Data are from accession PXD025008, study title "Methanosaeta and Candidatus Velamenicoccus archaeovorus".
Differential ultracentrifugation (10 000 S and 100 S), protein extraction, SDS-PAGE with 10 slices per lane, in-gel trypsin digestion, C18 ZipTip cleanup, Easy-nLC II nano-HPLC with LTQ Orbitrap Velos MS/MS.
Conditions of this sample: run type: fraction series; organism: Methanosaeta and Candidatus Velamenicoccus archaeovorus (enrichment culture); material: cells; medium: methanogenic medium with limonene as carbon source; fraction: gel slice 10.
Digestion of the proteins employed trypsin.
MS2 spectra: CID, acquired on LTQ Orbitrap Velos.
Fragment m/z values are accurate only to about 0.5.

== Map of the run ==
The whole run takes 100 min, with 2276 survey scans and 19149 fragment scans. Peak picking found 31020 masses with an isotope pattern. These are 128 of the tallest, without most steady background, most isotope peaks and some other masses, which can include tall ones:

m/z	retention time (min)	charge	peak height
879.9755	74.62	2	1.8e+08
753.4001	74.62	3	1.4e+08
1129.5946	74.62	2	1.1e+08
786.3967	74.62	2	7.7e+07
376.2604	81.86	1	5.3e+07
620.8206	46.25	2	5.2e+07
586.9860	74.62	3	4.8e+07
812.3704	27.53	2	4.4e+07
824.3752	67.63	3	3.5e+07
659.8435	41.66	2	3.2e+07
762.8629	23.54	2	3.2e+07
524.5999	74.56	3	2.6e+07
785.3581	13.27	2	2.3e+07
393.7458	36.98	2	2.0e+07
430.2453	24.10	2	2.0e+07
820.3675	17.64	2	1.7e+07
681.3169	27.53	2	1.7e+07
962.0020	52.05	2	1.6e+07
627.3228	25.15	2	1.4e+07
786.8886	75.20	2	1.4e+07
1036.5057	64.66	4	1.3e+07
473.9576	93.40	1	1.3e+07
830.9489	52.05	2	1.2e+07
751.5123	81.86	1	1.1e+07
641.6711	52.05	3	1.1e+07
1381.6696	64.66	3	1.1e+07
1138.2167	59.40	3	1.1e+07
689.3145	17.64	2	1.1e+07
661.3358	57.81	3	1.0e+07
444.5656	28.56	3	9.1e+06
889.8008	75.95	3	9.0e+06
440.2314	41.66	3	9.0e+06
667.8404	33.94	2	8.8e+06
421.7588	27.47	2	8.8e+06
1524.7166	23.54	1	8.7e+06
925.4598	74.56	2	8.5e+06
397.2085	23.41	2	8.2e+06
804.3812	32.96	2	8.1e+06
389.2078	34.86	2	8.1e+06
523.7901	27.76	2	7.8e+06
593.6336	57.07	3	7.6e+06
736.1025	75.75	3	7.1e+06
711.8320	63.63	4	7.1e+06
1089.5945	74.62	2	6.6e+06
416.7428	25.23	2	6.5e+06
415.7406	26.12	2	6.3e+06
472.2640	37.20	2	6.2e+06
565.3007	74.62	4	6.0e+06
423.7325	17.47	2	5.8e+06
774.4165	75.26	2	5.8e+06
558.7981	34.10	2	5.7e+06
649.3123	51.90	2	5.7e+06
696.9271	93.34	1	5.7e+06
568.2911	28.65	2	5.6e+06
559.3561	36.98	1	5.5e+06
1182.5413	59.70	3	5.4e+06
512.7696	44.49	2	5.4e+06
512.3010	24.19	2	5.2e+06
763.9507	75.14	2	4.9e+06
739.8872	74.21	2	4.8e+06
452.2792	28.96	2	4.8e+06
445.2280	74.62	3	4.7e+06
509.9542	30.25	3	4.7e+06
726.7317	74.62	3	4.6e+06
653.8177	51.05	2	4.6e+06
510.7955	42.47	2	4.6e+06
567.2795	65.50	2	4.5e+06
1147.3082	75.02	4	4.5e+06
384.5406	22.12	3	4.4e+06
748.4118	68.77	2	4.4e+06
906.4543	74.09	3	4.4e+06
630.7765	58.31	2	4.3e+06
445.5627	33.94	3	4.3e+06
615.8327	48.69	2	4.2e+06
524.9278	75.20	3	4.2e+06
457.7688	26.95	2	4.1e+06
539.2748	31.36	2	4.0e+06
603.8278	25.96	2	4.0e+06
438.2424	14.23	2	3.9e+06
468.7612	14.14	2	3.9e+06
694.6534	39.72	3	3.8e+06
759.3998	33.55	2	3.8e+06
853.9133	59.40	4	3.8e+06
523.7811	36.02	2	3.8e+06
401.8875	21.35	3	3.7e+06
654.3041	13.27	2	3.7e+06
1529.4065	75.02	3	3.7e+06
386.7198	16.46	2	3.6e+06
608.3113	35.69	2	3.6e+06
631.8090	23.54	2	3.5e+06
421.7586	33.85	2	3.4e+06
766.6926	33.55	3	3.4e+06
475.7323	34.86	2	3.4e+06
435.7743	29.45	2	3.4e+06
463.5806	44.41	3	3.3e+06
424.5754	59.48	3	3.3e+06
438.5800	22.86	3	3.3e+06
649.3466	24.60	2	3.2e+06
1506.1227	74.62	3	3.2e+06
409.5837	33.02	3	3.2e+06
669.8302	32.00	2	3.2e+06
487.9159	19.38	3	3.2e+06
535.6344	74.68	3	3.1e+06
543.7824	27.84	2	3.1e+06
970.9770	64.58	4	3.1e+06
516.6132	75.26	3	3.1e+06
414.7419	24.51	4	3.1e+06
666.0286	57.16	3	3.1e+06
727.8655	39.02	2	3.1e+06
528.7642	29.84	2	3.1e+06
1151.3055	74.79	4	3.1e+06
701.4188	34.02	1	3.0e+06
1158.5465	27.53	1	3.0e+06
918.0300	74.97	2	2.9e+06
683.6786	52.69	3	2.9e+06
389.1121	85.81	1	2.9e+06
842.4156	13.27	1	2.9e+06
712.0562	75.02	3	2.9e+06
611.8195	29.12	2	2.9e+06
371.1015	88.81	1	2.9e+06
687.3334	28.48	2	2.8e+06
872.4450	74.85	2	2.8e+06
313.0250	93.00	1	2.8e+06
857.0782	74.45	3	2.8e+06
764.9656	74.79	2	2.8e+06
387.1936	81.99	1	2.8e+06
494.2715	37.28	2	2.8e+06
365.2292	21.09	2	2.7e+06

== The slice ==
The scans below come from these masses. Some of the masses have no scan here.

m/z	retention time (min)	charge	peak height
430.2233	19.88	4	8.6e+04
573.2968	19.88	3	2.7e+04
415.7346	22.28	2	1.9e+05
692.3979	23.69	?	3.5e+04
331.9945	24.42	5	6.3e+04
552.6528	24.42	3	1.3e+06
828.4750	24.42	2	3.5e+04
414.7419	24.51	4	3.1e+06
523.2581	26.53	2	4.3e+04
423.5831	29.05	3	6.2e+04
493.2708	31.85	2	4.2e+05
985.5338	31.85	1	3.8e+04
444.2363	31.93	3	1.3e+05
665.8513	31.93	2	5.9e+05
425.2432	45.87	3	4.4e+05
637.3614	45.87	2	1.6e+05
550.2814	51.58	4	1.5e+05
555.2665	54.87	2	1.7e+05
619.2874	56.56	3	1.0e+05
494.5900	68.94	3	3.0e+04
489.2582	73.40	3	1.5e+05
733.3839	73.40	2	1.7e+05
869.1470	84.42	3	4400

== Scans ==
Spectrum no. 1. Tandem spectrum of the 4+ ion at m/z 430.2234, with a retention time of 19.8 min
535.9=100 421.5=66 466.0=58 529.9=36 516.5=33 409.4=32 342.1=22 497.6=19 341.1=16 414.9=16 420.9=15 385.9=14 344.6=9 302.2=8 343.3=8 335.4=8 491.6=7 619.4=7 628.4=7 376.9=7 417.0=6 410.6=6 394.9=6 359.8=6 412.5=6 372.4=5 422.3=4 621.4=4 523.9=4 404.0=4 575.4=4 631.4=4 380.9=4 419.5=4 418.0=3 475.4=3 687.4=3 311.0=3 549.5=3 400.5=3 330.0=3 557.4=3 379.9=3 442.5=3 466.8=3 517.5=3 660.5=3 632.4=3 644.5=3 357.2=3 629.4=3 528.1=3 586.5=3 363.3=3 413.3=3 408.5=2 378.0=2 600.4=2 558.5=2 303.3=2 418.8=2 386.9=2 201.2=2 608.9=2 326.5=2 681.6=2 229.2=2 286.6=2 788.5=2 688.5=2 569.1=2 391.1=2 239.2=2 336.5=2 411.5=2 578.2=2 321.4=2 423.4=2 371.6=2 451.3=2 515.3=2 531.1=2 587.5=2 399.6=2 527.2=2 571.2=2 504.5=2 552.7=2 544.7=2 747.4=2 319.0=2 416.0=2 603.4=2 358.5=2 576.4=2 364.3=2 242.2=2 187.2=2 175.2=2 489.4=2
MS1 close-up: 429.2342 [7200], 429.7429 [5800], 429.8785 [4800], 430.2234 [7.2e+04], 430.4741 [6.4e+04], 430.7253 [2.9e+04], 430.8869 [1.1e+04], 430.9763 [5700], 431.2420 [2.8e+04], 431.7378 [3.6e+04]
Marked peaks: 475.4 = y4, 302.2 = y6++ +GA, 409.4 = y8++ +VD, 466.0 = y9++ +I, 516.5 = y10++ +T, 497.6 = y14+++, 535.9 = y15+++ +D, 229.2 = b2 +ID, 357.2 = b3 +K, 687.4 = b6 +DNT, 788.5 = b7 +T, 385.9 = b7-H2O++, 344.6 = b6++ or y10+++
Matches:
  IDKDNTTIVDGAGDRK, 99%

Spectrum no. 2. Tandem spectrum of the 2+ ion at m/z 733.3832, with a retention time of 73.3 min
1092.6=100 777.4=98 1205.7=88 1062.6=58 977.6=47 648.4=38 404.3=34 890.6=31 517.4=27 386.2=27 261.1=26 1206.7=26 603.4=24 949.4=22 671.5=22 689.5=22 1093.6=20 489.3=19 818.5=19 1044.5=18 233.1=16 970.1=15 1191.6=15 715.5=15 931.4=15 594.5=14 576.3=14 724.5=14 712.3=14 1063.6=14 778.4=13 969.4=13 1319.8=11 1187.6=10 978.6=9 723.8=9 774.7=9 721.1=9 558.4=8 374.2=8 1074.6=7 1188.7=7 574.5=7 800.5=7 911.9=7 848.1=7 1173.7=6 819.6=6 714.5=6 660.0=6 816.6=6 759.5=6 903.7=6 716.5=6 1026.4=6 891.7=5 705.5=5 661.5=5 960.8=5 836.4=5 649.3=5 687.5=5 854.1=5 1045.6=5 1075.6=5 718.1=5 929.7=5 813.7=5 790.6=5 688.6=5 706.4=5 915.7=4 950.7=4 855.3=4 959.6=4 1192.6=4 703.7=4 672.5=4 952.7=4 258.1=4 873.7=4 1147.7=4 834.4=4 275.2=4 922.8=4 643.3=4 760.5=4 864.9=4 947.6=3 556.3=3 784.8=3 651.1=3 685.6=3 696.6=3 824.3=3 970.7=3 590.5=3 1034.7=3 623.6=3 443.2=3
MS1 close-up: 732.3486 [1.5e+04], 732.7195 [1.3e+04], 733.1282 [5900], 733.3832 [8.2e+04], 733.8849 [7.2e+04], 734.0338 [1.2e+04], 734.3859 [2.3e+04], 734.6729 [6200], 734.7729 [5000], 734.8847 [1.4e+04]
Marked peaks: 275.2 = y2 +QK, 404.3 = y3 +E, 517.4 = y4 +L, 648.4 = y5 +M, 777.4 = y6 +E, 890.6 = y7 +I, 977.6 = y8 +S, 1092.6 = y9 +D, 1205.7 = y10 +I, 603.4 = y10++, 660.0 = y11++ +L, 261.1 = b2 +FL, 374.2 = b3 +I, 489.3 = b4 +D, 576.3 = b5 +S, 689.5 = b6 +I, 818.5 = b7 +E, 949.4 = b8 +M, 1062.6 = b9 +L, 1191.6 = b10 +E, 1319.8 = b11 +Q, 386.2 = y3-H2O, 759.5 = y6-H2O, 959.6 = y8-H2O, 1074.6 = y9-H2O, 1187.6 = y10-H2O, 594.5 = y10-H2O++, 558.4 = b5-H2O, 671.5 = b6-H2O, 800.5 = b7-H2O, 931.4 = b8-H2O, 1044.5 = b9-H2O, 1173.7 = b10-H2O, 233.1 = a2, 661.5 = a6, 724.5 = parent-H2O++, 649.3 = y5 isotope, 672.5 = b6-H2O isotope, 778.4 = y6 isotope, 819.6 = b7 isotope, 891.7 = y7 isotope, 978.6 = y8 isotope, 1045.6 = b9-H2O isotope, 1063.6 = b9 isotope, 1093.6 = y9 isotope, 1192.6 = b10 isotope, 1206.7 = y10 isotope
Matches:
  FLIDSIEMLEQK, 99%

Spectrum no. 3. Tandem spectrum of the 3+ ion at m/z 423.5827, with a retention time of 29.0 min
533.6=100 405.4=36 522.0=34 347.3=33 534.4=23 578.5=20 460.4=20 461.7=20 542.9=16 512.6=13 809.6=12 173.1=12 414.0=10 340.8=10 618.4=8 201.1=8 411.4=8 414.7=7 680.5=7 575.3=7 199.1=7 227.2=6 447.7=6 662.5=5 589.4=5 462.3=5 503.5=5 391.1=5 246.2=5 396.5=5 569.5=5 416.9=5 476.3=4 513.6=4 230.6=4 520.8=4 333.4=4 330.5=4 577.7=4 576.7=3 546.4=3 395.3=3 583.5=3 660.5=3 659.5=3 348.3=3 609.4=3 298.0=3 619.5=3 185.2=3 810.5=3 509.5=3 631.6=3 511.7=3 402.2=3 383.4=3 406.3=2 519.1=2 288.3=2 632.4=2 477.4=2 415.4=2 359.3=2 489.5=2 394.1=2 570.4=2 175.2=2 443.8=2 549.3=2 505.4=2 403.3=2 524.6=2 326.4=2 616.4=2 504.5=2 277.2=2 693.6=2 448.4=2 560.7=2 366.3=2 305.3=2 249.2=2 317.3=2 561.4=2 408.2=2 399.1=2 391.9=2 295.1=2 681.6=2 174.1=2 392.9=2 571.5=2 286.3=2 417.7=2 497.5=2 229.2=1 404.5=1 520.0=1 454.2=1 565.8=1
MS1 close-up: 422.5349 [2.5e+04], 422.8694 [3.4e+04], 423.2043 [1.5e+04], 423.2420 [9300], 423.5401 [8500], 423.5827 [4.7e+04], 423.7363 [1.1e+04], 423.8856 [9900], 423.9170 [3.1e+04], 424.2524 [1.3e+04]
Marked peaks: 175.2 = y1 +R, 246.2 = y2 +A, 347.3 = y3 +T, 460.4 = y4 +I, 589.4 = y5 +E, 660.5 = y6 +A, 395.3 = y7++ +E, 443.8 = y8++ +P, 522.0 = y9++ +R, 578.5 = y10++ +L, 227.2 = b2 +LL, 383.4 = b3 +R, 609.4 = b5 +PE, 680.5 = b6 +A, 340.8 = b6++, 809.6 = b7 +E, 405.4 = b7++, 461.7 = b8++ +I, 512.6 = b9++ +T, 681.6 = b6 isotope, 810.5 = b7 isotope
Matches:
  LLRPEAEITAR, 99%

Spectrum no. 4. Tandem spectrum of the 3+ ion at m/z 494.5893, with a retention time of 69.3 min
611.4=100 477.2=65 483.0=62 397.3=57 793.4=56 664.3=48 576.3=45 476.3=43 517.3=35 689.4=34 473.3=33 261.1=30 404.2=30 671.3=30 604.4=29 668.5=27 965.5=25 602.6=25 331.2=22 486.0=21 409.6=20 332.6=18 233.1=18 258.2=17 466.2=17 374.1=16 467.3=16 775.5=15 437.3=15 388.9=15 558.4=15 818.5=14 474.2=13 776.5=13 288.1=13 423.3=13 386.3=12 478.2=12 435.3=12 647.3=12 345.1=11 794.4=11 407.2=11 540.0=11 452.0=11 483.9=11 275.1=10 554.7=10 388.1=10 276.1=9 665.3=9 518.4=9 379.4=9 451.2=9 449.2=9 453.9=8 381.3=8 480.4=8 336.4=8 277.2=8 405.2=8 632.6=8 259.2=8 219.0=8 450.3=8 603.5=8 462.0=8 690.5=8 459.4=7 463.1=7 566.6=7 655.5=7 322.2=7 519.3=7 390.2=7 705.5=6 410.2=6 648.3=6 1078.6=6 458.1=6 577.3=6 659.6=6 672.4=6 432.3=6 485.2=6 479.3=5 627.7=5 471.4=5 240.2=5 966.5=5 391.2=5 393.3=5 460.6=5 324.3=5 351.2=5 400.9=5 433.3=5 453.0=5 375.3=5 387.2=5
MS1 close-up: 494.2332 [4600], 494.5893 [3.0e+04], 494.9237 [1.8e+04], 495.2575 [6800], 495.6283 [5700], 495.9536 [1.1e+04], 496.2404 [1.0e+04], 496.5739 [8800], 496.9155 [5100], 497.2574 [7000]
Against scan 2, this peptide measures about 15.99 Da heavier. The peaks in common include scan 2's b2, b5, b6, b7, y2, y3 and y4. Moved by the same mass, divided by the ion's charge: that scan's b8 to 965.5, b9 to 1078.6, y5 to 664.3, y6 to 793.4, y10++ to 611.4.
Marked peaks: 275.1 = y2 +QK, 404.2 = y3 +E, 517.3 = y4 +L, 664.3 = y5 +M(ox), 793.4 = y6 +E, 397.3 = y6++, 453.9 = y7++ +I, 554.7 = y9++ +DS, 611.4 = y10++ +I, 261.1 = b2 +FL, 576.3 = b5 +IDS, 689.4 = b6 +I, 345.1 = b6++, 818.5 = b7 +E, 965.5 = b8 +M(ox), 483.0 = b8++, 1078.6 = b9 +L, 540.0 = b9++, 604.4 = b10++ +E, 258.2 = y2-NH3, 647.3 = y5-NH3, 233.1 = a2, 405.2 = y3 isotope, 518.4 = y4 isotope, 577.3 = b5 isotope, 648.3 = y5-NH3 isotope, 665.3 = y5 isotope, 690.5 = b6 isotope, 794.4 = y6 isotope, 966.5 = b8 isotope
Matches:
  FLIDSIEM(ox)LEQK, 99%

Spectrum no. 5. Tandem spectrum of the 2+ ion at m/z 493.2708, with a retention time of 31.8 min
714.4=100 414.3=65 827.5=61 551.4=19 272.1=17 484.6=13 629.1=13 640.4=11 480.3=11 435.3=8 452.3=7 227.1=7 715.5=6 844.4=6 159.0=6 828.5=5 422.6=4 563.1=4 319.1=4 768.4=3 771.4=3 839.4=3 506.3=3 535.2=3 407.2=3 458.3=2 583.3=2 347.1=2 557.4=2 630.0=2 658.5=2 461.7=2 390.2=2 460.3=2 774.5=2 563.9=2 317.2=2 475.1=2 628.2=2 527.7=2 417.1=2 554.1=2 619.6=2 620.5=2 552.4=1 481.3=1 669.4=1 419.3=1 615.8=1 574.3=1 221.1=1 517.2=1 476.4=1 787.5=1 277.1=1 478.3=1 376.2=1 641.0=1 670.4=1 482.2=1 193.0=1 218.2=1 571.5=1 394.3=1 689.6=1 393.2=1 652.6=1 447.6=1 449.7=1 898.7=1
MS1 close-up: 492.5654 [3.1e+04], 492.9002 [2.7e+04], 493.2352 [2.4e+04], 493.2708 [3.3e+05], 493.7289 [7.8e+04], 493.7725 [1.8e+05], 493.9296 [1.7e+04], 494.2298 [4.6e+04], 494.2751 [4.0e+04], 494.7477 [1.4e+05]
Marked peaks: 480.3 = y4, 551.4 = y5 +A, 714.4 = y6 +Y, 827.5 = y7 +I, 414.3 = y7++, 159.0 = b2 +SA, 272.1 = b3 +I, 435.3 = b4 +Y, 506.3 = b5 +A, 768.4 = b7 +YV, 839.4 = b8 +A, 407.2 = a4, 484.6 = parent-H2O++, 481.3 = y4 isotope, 552.4 = y5 isotope, 715.5 = y6 isotope, 828.5 = y7 isotope
Matches:
  SAIYAYVAK, 99%

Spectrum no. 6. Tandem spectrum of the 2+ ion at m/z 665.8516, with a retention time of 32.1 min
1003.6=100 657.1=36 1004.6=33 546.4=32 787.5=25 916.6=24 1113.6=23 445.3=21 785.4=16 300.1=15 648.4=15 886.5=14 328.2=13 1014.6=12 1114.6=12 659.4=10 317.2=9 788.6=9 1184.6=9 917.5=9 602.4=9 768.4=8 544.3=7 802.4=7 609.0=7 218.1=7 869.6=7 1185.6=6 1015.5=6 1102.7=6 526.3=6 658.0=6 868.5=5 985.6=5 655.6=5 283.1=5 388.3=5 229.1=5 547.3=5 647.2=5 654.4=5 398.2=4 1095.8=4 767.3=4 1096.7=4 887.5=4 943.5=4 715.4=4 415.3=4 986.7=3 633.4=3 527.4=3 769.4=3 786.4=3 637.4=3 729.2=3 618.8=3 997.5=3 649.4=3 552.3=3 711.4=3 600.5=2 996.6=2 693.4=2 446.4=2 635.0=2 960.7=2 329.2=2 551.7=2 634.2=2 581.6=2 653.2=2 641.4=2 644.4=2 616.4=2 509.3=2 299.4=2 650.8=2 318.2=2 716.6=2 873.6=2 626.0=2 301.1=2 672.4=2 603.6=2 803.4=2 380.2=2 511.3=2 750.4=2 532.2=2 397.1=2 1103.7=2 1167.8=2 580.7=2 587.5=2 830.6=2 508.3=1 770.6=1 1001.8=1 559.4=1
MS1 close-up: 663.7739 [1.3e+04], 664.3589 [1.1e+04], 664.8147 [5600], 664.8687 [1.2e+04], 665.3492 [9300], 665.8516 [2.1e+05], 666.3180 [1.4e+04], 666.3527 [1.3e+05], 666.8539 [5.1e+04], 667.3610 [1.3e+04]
Marked peaks: 218.1 = y2 +AK, 317.2 = y3 +V, 388.3 = y4 +A, 445.3 = y5 +G, 546.4 = y6 +T, 659.4 = y7 +I, 787.5 = y8 +Q, 916.6 = y9 +E, 1003.6 = y10 +S, 1102.7 = y11 +V, 637.4 = y13++ +GN, 229.1 = b3 +GGN, 328.2 = b4 +V, 415.3 = b5 +S, 544.3 = b6 +E, 672.4 = b7 +Q, 785.4 = b8 +I, 886.5 = b9 +T, 943.5 = b10 +G, 1014.6 = b11 +A, 1113.6 = b12 +V, 1184.6 = b13 +A, 641.4 = y7-H2O, 985.6 = y10-H2O, 398.2 = b5-NH3, 526.3 = b6-H2O, 654.4 = b7-H2O, 767.3 = b8-H2O, 768.4 = b8-NH3, 868.5 = b9-H2O, 997.5 = b11-NH3, 300.1 = a4, 657.1 = parent-H2O++, 446.4 = y5 isotope, 547.3 = y6 isotope, 769.4 = b8-NH3 isotope, 786.4 = b8 isotope, 788.6 = y8 isotope, 887.5 = b9 isotope, 917.5 = y9 isotope, 986.7 = y10-H2O isotope, 1004.6 = y10 isotope, 1015.5 = b11 isotope, 1103.7 = y11 isotope, 1114.6 = b12 isotope, 1185.6 = b13 isotope
Matches:
  GGNVSEQITGAVAK, 99%

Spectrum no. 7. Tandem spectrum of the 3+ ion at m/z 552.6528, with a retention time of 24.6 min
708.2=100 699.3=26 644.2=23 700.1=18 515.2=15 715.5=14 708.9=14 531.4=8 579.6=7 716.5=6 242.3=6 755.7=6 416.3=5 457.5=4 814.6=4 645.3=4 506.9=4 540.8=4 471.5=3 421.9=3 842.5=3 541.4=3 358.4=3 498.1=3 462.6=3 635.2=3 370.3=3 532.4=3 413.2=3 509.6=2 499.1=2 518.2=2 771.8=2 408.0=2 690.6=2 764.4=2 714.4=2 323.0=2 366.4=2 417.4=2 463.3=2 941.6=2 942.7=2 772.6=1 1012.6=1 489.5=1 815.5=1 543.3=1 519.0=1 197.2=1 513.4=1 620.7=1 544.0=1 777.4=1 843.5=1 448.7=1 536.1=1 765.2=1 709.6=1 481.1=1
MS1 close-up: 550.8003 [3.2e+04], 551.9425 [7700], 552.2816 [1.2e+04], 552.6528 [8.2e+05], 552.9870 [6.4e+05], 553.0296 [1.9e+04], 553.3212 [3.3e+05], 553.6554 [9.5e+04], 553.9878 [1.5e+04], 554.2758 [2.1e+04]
Marked peaks: 416.3 = y3 +LRK, 531.4 = y4 +D, 715.5 = y6 +AL, 814.6 = y7 +V, 408.0 = y7++, 579.6 = y10++ +SQQ, 644.2 = y11++ +E, 708.2 = y12++ +Q, 515.2 = y13+++ +K, 242.3 = b2 +LK, 370.3 = b3 +Q, 842.5 = b7, 421.9 = b7++, 1012.6 = b9 +VA, 506.9 = b9++, 755.7 = b13++, 699.3 = y12-H2O++ or y12-NH3++, 417.4 = y3 isotope, 532.4 = y4 isotope, 716.5 = y6 isotope, 815.5 = y7 isotope, 843.5 = b7 isotope
Matches:
  LKQESQQVALDLRK, 99%

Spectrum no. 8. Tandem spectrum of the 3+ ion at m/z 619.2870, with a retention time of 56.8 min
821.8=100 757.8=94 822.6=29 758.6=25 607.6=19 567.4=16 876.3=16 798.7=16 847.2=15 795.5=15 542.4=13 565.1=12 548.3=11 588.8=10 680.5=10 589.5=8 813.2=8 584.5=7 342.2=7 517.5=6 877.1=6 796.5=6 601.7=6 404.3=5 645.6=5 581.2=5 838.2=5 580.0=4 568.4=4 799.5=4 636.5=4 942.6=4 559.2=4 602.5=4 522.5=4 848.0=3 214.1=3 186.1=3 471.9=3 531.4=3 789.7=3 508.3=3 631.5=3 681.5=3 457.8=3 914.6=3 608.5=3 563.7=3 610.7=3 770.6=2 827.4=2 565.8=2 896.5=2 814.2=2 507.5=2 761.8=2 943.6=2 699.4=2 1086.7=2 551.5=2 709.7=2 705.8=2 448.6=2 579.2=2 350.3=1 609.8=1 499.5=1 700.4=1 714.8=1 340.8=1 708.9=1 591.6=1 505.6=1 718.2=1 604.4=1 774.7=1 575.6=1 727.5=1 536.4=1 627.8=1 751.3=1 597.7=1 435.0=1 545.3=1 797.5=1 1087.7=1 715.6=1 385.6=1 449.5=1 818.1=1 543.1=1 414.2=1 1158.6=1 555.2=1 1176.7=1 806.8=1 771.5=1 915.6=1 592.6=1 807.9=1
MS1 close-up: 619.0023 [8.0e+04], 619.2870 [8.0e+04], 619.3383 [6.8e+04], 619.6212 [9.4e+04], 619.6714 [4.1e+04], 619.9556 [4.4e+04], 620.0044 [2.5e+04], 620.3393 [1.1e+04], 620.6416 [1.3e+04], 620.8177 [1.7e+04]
Marked peaks: 404.3 = y4, 567.4 = y5 +Y, 680.5 = y6 +L, 795.5 = y7 +D, 942.6 = y8 +F, 471.9 = y8++, 798.7 = y15++, 847.2 = y16++ +P, 565.1 = y16+++, 827.4 = b8, 914.6 = b9 +S, 457.8 = b9++, 531.4 = b10++ +F, 588.8 = b11++ +D, 645.6 = b12++ +L, 896.5 = b9-H2O, 568.4 = y5 isotope, 681.5 = y6 isotope, 796.5 = y7 isotope, 915.6 = b9 isotope, 943.6 = y8 isotope
Matches:
  YPGEHN(deam)AGSFDLYSLGK, 95%

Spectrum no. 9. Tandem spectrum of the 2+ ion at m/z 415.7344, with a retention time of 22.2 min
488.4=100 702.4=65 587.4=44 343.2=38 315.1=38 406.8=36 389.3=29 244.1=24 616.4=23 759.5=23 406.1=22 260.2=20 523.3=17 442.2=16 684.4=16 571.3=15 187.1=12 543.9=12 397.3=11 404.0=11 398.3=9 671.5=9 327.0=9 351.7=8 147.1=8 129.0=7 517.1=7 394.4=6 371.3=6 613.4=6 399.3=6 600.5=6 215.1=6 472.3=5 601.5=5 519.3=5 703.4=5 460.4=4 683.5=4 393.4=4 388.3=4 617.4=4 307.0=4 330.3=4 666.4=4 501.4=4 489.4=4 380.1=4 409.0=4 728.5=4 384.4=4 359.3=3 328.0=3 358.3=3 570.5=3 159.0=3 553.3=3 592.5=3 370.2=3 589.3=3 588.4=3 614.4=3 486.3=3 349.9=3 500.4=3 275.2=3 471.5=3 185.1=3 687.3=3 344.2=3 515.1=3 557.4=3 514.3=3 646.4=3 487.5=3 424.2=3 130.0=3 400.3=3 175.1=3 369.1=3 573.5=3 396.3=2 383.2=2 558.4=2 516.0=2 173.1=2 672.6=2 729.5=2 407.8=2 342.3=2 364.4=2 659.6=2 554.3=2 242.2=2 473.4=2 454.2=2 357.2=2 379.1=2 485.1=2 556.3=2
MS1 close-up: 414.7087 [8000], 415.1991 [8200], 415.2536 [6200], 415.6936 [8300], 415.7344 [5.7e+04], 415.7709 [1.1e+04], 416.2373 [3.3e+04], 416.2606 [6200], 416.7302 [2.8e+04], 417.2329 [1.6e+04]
Marked peaks: 147.1 = y1 +K, 260.2 = y2 +I, 389.3 = y3 +E, 488.4 = y4 +V, 587.4 = y5 +V, 702.4 = y6 +D, 351.7 = y6++, 759.5 = y7 +G, 244.1 = b3 +AGD, 343.2 = b4 +V, 442.2 = b5 +V, 571.3 = b6 +E, 684.4 = b7 +I, 242.2 = y2-H2O, 424.2 = b5-H2O, 553.3 = b6-H2O, 666.4 = b7-H2O, 406.8 = parent-H2O++, 489.4 = y4 isotope, 588.4 = y5 isotope, 703.4 = y6 isotope
Matches:
  AGDVVEIK, 99%

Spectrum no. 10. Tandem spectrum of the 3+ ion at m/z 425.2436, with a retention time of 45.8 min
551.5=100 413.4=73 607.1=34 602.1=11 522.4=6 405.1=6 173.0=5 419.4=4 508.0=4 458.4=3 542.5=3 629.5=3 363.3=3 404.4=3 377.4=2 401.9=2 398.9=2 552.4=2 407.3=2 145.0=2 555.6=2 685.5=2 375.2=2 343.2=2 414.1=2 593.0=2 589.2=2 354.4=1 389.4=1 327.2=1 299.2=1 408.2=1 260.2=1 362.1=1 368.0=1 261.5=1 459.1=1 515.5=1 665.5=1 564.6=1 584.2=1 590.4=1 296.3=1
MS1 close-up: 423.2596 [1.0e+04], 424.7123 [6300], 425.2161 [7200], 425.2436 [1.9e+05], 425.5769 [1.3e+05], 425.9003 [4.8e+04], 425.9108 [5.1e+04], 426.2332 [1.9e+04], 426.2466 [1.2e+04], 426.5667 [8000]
Marked peaks: 458.4 = y7++, 508.0 = y8++ +V, 551.5 = y9++ +S, 602.1 = y10++ +T, 173.0 = b2 +AT, 542.5 = y9-H2O++, 419.4 = parent-H2O+++
Matches:
  ATSVLHYLIEK, 99%

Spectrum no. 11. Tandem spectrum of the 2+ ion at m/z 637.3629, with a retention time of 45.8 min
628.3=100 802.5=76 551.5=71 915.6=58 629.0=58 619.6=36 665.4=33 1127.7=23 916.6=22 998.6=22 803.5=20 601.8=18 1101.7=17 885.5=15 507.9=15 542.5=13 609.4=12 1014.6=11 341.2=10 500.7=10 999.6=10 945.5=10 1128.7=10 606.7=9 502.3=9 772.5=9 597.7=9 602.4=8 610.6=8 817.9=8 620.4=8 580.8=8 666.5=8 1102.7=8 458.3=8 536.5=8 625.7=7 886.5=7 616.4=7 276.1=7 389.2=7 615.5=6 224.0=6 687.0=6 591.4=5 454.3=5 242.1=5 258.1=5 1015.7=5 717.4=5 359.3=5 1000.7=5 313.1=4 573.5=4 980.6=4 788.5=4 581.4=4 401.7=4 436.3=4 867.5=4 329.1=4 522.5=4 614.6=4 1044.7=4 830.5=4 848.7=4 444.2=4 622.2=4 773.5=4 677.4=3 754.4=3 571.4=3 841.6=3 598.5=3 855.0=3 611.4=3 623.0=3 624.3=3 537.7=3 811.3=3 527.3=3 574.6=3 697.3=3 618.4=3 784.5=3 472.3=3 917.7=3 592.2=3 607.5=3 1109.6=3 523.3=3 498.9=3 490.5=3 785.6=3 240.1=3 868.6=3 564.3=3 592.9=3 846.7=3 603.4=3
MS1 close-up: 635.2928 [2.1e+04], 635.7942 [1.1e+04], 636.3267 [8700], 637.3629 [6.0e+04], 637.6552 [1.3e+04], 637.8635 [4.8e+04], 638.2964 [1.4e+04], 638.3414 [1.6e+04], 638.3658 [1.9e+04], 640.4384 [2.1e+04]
The same neutral mass as scan 10, at another charge and at about the same time. The peaks in common include scan 10's y8++, y9++ and y10++.
Marked peaks: 276.1 = y2 +EK, 389.2 = y3 +I, 502.3 = y4 +L, 665.4 = y5 +Y, 802.5 = y6 +H, 915.6 = y7 +L, 1014.6 = y8 +V, 507.9 = y8++, 1101.7 = y9 +S, 551.5 = y9++, 601.8 = y10++ +T, 359.3 = b4, 472.3 = b5 +L, 609.4 = b6 +H, 772.5 = b7 +Y, 885.5 = b8 +L, 998.6 = b9 +I, 1127.7 = b10 +E, 784.5 = y6-H2O, 542.5 = y9-H2O++, 242.1 = b3-H2O, 341.2 = b4-H2O, 454.3 = b5-H2O, 591.4 = b6-H2O, 754.4 = b7-H2O, 867.5 = b8-H2O, 980.6 = b9-H2O, 1109.6 = b10-H2O, 581.4 = a6, 628.3 = parent-H2O++, 666.5 = y5 isotope, 773.5 = b7 isotope, 803.5 = y6 isotope, 868.6 = b8-H2O isotope, 886.5 = b8 isotope, 916.6 = y7 isotope, 999.6 = b9 isotope, 1015.7 = y8 isotope, 1102.7 = y9 isotope, 1128.7 = b10 isotope
Matches:
  ATSVLHYLIEK, 99%

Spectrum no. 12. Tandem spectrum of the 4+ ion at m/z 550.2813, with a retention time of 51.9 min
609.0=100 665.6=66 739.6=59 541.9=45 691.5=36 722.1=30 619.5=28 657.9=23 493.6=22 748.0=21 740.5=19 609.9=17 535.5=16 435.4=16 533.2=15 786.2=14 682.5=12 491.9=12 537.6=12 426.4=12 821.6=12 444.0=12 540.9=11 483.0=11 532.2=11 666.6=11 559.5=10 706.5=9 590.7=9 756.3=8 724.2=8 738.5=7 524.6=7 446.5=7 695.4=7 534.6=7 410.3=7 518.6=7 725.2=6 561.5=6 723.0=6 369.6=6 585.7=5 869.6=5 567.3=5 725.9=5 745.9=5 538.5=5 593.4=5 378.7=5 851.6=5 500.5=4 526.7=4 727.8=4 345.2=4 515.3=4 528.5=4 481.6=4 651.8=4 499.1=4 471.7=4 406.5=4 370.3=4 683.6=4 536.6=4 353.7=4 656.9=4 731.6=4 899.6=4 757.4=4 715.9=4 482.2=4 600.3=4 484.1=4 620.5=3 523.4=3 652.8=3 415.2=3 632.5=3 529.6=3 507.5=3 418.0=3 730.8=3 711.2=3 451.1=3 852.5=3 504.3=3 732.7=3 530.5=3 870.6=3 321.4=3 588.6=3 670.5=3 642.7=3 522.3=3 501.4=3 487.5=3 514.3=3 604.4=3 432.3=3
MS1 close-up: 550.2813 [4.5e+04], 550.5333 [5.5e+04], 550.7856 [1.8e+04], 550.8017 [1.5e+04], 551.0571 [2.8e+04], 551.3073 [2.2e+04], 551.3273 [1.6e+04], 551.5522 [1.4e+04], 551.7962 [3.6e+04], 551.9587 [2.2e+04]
Marked peaks: 535.5 = y9++, 665.6 = y11++ +LF, 722.1 = y12++ +L, 786.2 = y13++ +Q, 590.7 = y15+++ +AQ, 756.3 = b7, 491.9 = b9++ or y8++, 609.0 = y10++ or b11++, 757.4 = b7 isotope
Matches:
  QVNSAQQLLFSDAVHHTFR, 98%

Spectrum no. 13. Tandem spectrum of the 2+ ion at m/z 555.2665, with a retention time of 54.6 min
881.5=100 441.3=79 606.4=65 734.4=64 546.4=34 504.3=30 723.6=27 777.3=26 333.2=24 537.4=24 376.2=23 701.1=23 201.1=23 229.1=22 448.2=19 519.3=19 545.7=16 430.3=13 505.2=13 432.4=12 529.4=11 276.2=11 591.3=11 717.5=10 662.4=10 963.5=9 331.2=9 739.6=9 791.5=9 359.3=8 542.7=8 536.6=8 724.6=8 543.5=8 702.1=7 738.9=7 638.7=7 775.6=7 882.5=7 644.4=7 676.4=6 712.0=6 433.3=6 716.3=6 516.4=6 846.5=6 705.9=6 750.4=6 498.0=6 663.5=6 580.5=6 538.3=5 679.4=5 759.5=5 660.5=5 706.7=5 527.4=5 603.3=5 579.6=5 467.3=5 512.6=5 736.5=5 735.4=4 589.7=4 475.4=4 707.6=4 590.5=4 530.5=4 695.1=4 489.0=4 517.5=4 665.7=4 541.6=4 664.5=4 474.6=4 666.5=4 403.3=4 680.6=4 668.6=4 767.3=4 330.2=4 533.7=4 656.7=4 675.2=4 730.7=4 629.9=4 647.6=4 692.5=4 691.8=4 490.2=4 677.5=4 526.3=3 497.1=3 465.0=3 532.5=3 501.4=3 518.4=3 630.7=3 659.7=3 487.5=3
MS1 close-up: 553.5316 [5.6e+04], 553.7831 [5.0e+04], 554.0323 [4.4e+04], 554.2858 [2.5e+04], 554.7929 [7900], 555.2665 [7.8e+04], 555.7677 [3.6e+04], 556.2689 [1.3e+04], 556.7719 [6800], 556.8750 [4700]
Marked peaks: 333.2 = y2 +WK, 448.2 = y3 +D, 519.3 = y4 +A, 606.4 = y5 +S, 734.4 = y6 +Q, 881.5 = y7 +F, 441.3 = y7++, 229.1 = b2 +DL, 376.2 = b3 +F, 504.3 = b4 +Q, 591.3 = b5 +S, 662.4 = b6 +A, 777.3 = b7 +D, 963.5 = b8 +W, 430.3 = y3-H2O, 501.4 = y4-H2O, 716.3 = y6-H2O, 717.5 = y6-NH3, 432.4 = y7-H2O++, 644.4 = b6-H2O, 759.5 = b7-H2O, 201.1 = a2, 546.4 = parent-H2O++, 505.2 = b4 isotope, 735.4 = y6 isotope, 882.5 = y7 isotope
Matches:
  DLFQSADWK, 99%

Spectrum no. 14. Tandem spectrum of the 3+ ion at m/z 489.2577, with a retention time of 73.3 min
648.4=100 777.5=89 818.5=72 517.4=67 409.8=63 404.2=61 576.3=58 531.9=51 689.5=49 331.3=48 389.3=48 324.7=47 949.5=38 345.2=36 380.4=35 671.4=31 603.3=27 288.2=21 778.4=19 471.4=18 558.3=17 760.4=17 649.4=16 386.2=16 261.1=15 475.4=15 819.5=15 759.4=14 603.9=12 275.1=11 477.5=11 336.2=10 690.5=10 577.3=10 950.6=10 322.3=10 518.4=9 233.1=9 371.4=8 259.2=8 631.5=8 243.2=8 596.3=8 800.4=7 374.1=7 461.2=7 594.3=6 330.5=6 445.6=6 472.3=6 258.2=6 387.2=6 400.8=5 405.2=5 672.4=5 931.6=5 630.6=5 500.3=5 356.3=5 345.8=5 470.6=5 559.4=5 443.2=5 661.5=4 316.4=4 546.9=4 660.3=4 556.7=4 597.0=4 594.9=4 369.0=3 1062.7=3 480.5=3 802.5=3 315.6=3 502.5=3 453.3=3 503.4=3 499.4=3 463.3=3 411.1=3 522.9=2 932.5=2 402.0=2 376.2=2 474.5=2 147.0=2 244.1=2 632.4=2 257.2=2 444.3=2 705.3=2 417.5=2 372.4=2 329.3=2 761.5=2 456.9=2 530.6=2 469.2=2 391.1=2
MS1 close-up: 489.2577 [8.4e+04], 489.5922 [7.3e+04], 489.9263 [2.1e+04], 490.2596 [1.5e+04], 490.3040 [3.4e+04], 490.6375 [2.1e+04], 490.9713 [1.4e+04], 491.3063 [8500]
Same neutral mass as scan 2, at another charge and at about the same time. Shared peaks include that scan's b8, b9, y2, y3, y4, y5, y6 and y10++.
Marked peaks: 275.1 = y2 +QK, 404.2 = y3 +E, 517.4 = y4 +L, 259.2 = y4++, 648.4 = y5 +M, 324.7 = y5++, 777.5 = y6 +E, 389.3 = y6++, 546.9 = y9++ +DSI, 603.3 = y10++ +I, 261.1 = b2 +FL, 576.3 = b5 +IDS, 689.5 = b6 +I, 345.2 = b6++, 818.5 = b7 +E, 409.8 = b7++, 949.5 = b8 +M, 475.4 = b8++, 1062.7 = b9 +L, 531.9 = b9++, 596.3 = b10++ +E, 257.2 = y2-H2O, 258.2 = y2-NH3, 386.2 = y3-H2O, 500.3 = y4-NH3, 243.2 = b2-H2O, 356.3 = b3-H2O, 471.4 = b4-H2O, 558.3 = b5-H2O, 671.4 = b6-H2O, 336.2 = b6-H2O++, 800.4 = b7-H2O, 233.1 = a2, 405.2 = y3 isotope, 472.3 = b4-H2O isotope, 518.4 = y4 isotope, 559.4 = b5-H2O isotope, 577.3 = b5 isotope, 649.4 = y5 isotope, 672.4 = b6-H2O isotope, 690.5 = b6 isotope, 778.4 = y6 isotope, 819.5 = b7 isotope, 950.6 = b8 isotope
Matches:
  FLIDSIEMLEQK, 99%

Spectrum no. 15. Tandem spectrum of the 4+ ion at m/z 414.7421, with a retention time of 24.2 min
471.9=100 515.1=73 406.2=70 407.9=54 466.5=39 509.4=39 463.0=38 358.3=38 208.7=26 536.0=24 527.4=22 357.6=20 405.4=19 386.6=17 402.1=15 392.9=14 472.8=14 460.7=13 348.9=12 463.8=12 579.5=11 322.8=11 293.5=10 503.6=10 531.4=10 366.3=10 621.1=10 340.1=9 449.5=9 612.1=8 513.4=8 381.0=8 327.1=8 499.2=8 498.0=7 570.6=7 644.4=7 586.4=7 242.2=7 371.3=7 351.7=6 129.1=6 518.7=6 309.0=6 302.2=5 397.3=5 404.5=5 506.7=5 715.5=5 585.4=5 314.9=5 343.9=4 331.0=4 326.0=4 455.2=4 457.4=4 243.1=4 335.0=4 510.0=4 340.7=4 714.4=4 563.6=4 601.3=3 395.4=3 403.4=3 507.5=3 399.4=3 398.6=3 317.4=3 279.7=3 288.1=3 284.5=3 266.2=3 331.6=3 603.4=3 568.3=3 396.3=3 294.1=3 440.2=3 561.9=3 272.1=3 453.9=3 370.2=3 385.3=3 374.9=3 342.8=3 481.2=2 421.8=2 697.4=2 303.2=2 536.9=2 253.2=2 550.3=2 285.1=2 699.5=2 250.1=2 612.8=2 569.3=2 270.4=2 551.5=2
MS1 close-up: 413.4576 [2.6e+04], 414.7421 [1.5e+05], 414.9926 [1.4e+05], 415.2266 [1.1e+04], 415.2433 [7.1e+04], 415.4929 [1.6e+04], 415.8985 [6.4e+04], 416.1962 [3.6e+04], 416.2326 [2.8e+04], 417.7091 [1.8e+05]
Same neutral mass as scan 7, at another charge and at about the same time. Recurring here: scan 7's b2, b3, y4, y6, y7++, y10++ and y13+++.
Marked peaks: 208.7 = y3++ +LRK, 531.4 = y4 +D, 644.4 = y5 +L, 322.8 = y5++, 715.5 = y6 +A, 407.9 = y7++ +V, 471.9 = y8++ +Q, 536.0 = y9++ +Q, 579.5 = y10++ +S, 515.1 = y13+++ +KQE, 242.2 = b2 +LK, 370.2 = b3 +Q, 586.4 = b5 +ES, 714.4 = b6 +Q, 621.1 = b11++, 513.4 = y4-H2O, 357.6 = b6++ or y9+++
Matches:
  LKQESQQVALDLRK, 99%

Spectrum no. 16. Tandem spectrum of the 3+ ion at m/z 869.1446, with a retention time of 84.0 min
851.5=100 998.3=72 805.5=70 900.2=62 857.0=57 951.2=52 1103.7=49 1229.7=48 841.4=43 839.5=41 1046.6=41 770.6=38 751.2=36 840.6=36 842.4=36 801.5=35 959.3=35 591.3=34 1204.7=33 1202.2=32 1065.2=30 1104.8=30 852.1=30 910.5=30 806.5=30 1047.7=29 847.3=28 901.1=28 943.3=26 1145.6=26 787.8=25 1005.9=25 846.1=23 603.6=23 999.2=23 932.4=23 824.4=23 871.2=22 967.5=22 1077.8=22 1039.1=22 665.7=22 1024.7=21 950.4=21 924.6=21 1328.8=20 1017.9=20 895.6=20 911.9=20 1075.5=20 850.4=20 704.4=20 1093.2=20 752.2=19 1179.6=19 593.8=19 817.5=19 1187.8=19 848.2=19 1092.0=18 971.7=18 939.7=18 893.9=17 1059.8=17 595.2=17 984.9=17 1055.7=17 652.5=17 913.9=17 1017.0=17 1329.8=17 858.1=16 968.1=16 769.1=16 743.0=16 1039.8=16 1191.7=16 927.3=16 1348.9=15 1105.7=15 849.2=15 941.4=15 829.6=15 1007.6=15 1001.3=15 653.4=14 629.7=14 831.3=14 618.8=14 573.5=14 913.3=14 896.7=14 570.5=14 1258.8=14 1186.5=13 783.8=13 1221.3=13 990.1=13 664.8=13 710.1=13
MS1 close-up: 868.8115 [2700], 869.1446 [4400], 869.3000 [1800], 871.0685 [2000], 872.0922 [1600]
Marked peaks: none
Matches: no confident match

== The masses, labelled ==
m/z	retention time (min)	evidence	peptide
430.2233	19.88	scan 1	IDKDNTTIVDGAGDRK
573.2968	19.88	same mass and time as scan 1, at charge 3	IDKDNTTIVDGAGDRK
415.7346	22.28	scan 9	AGDVVEIK
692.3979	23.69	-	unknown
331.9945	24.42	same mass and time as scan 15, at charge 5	LKQESQQVALDLRK
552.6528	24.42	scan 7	LKQESQQVALDLRK
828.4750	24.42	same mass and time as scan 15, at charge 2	LKQESQQVALDLRK
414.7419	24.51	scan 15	LKQESQQVALDLRK
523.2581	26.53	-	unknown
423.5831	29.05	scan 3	LLRPEAEITAR
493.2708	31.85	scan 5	SAIYAYVAK
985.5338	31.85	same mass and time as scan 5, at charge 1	SAIYAYVAK
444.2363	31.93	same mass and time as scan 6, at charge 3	GGNVSEQITGAVAK
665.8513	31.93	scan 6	GGNVSEQITGAVAK
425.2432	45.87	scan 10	ATSVLHYLIEK
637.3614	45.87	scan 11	ATSVLHYLIEK
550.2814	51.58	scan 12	QVNSAQQLLFSDAVHHTFR
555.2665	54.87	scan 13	DLFQSADWK
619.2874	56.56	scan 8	YPGEHN(deam)AGSFDLYSLGK
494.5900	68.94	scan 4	FLIDSIEM(ox)LEQK
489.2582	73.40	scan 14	FLIDSIEMLEQK
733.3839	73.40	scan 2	FLIDSIEMLEQK
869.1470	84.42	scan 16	unknown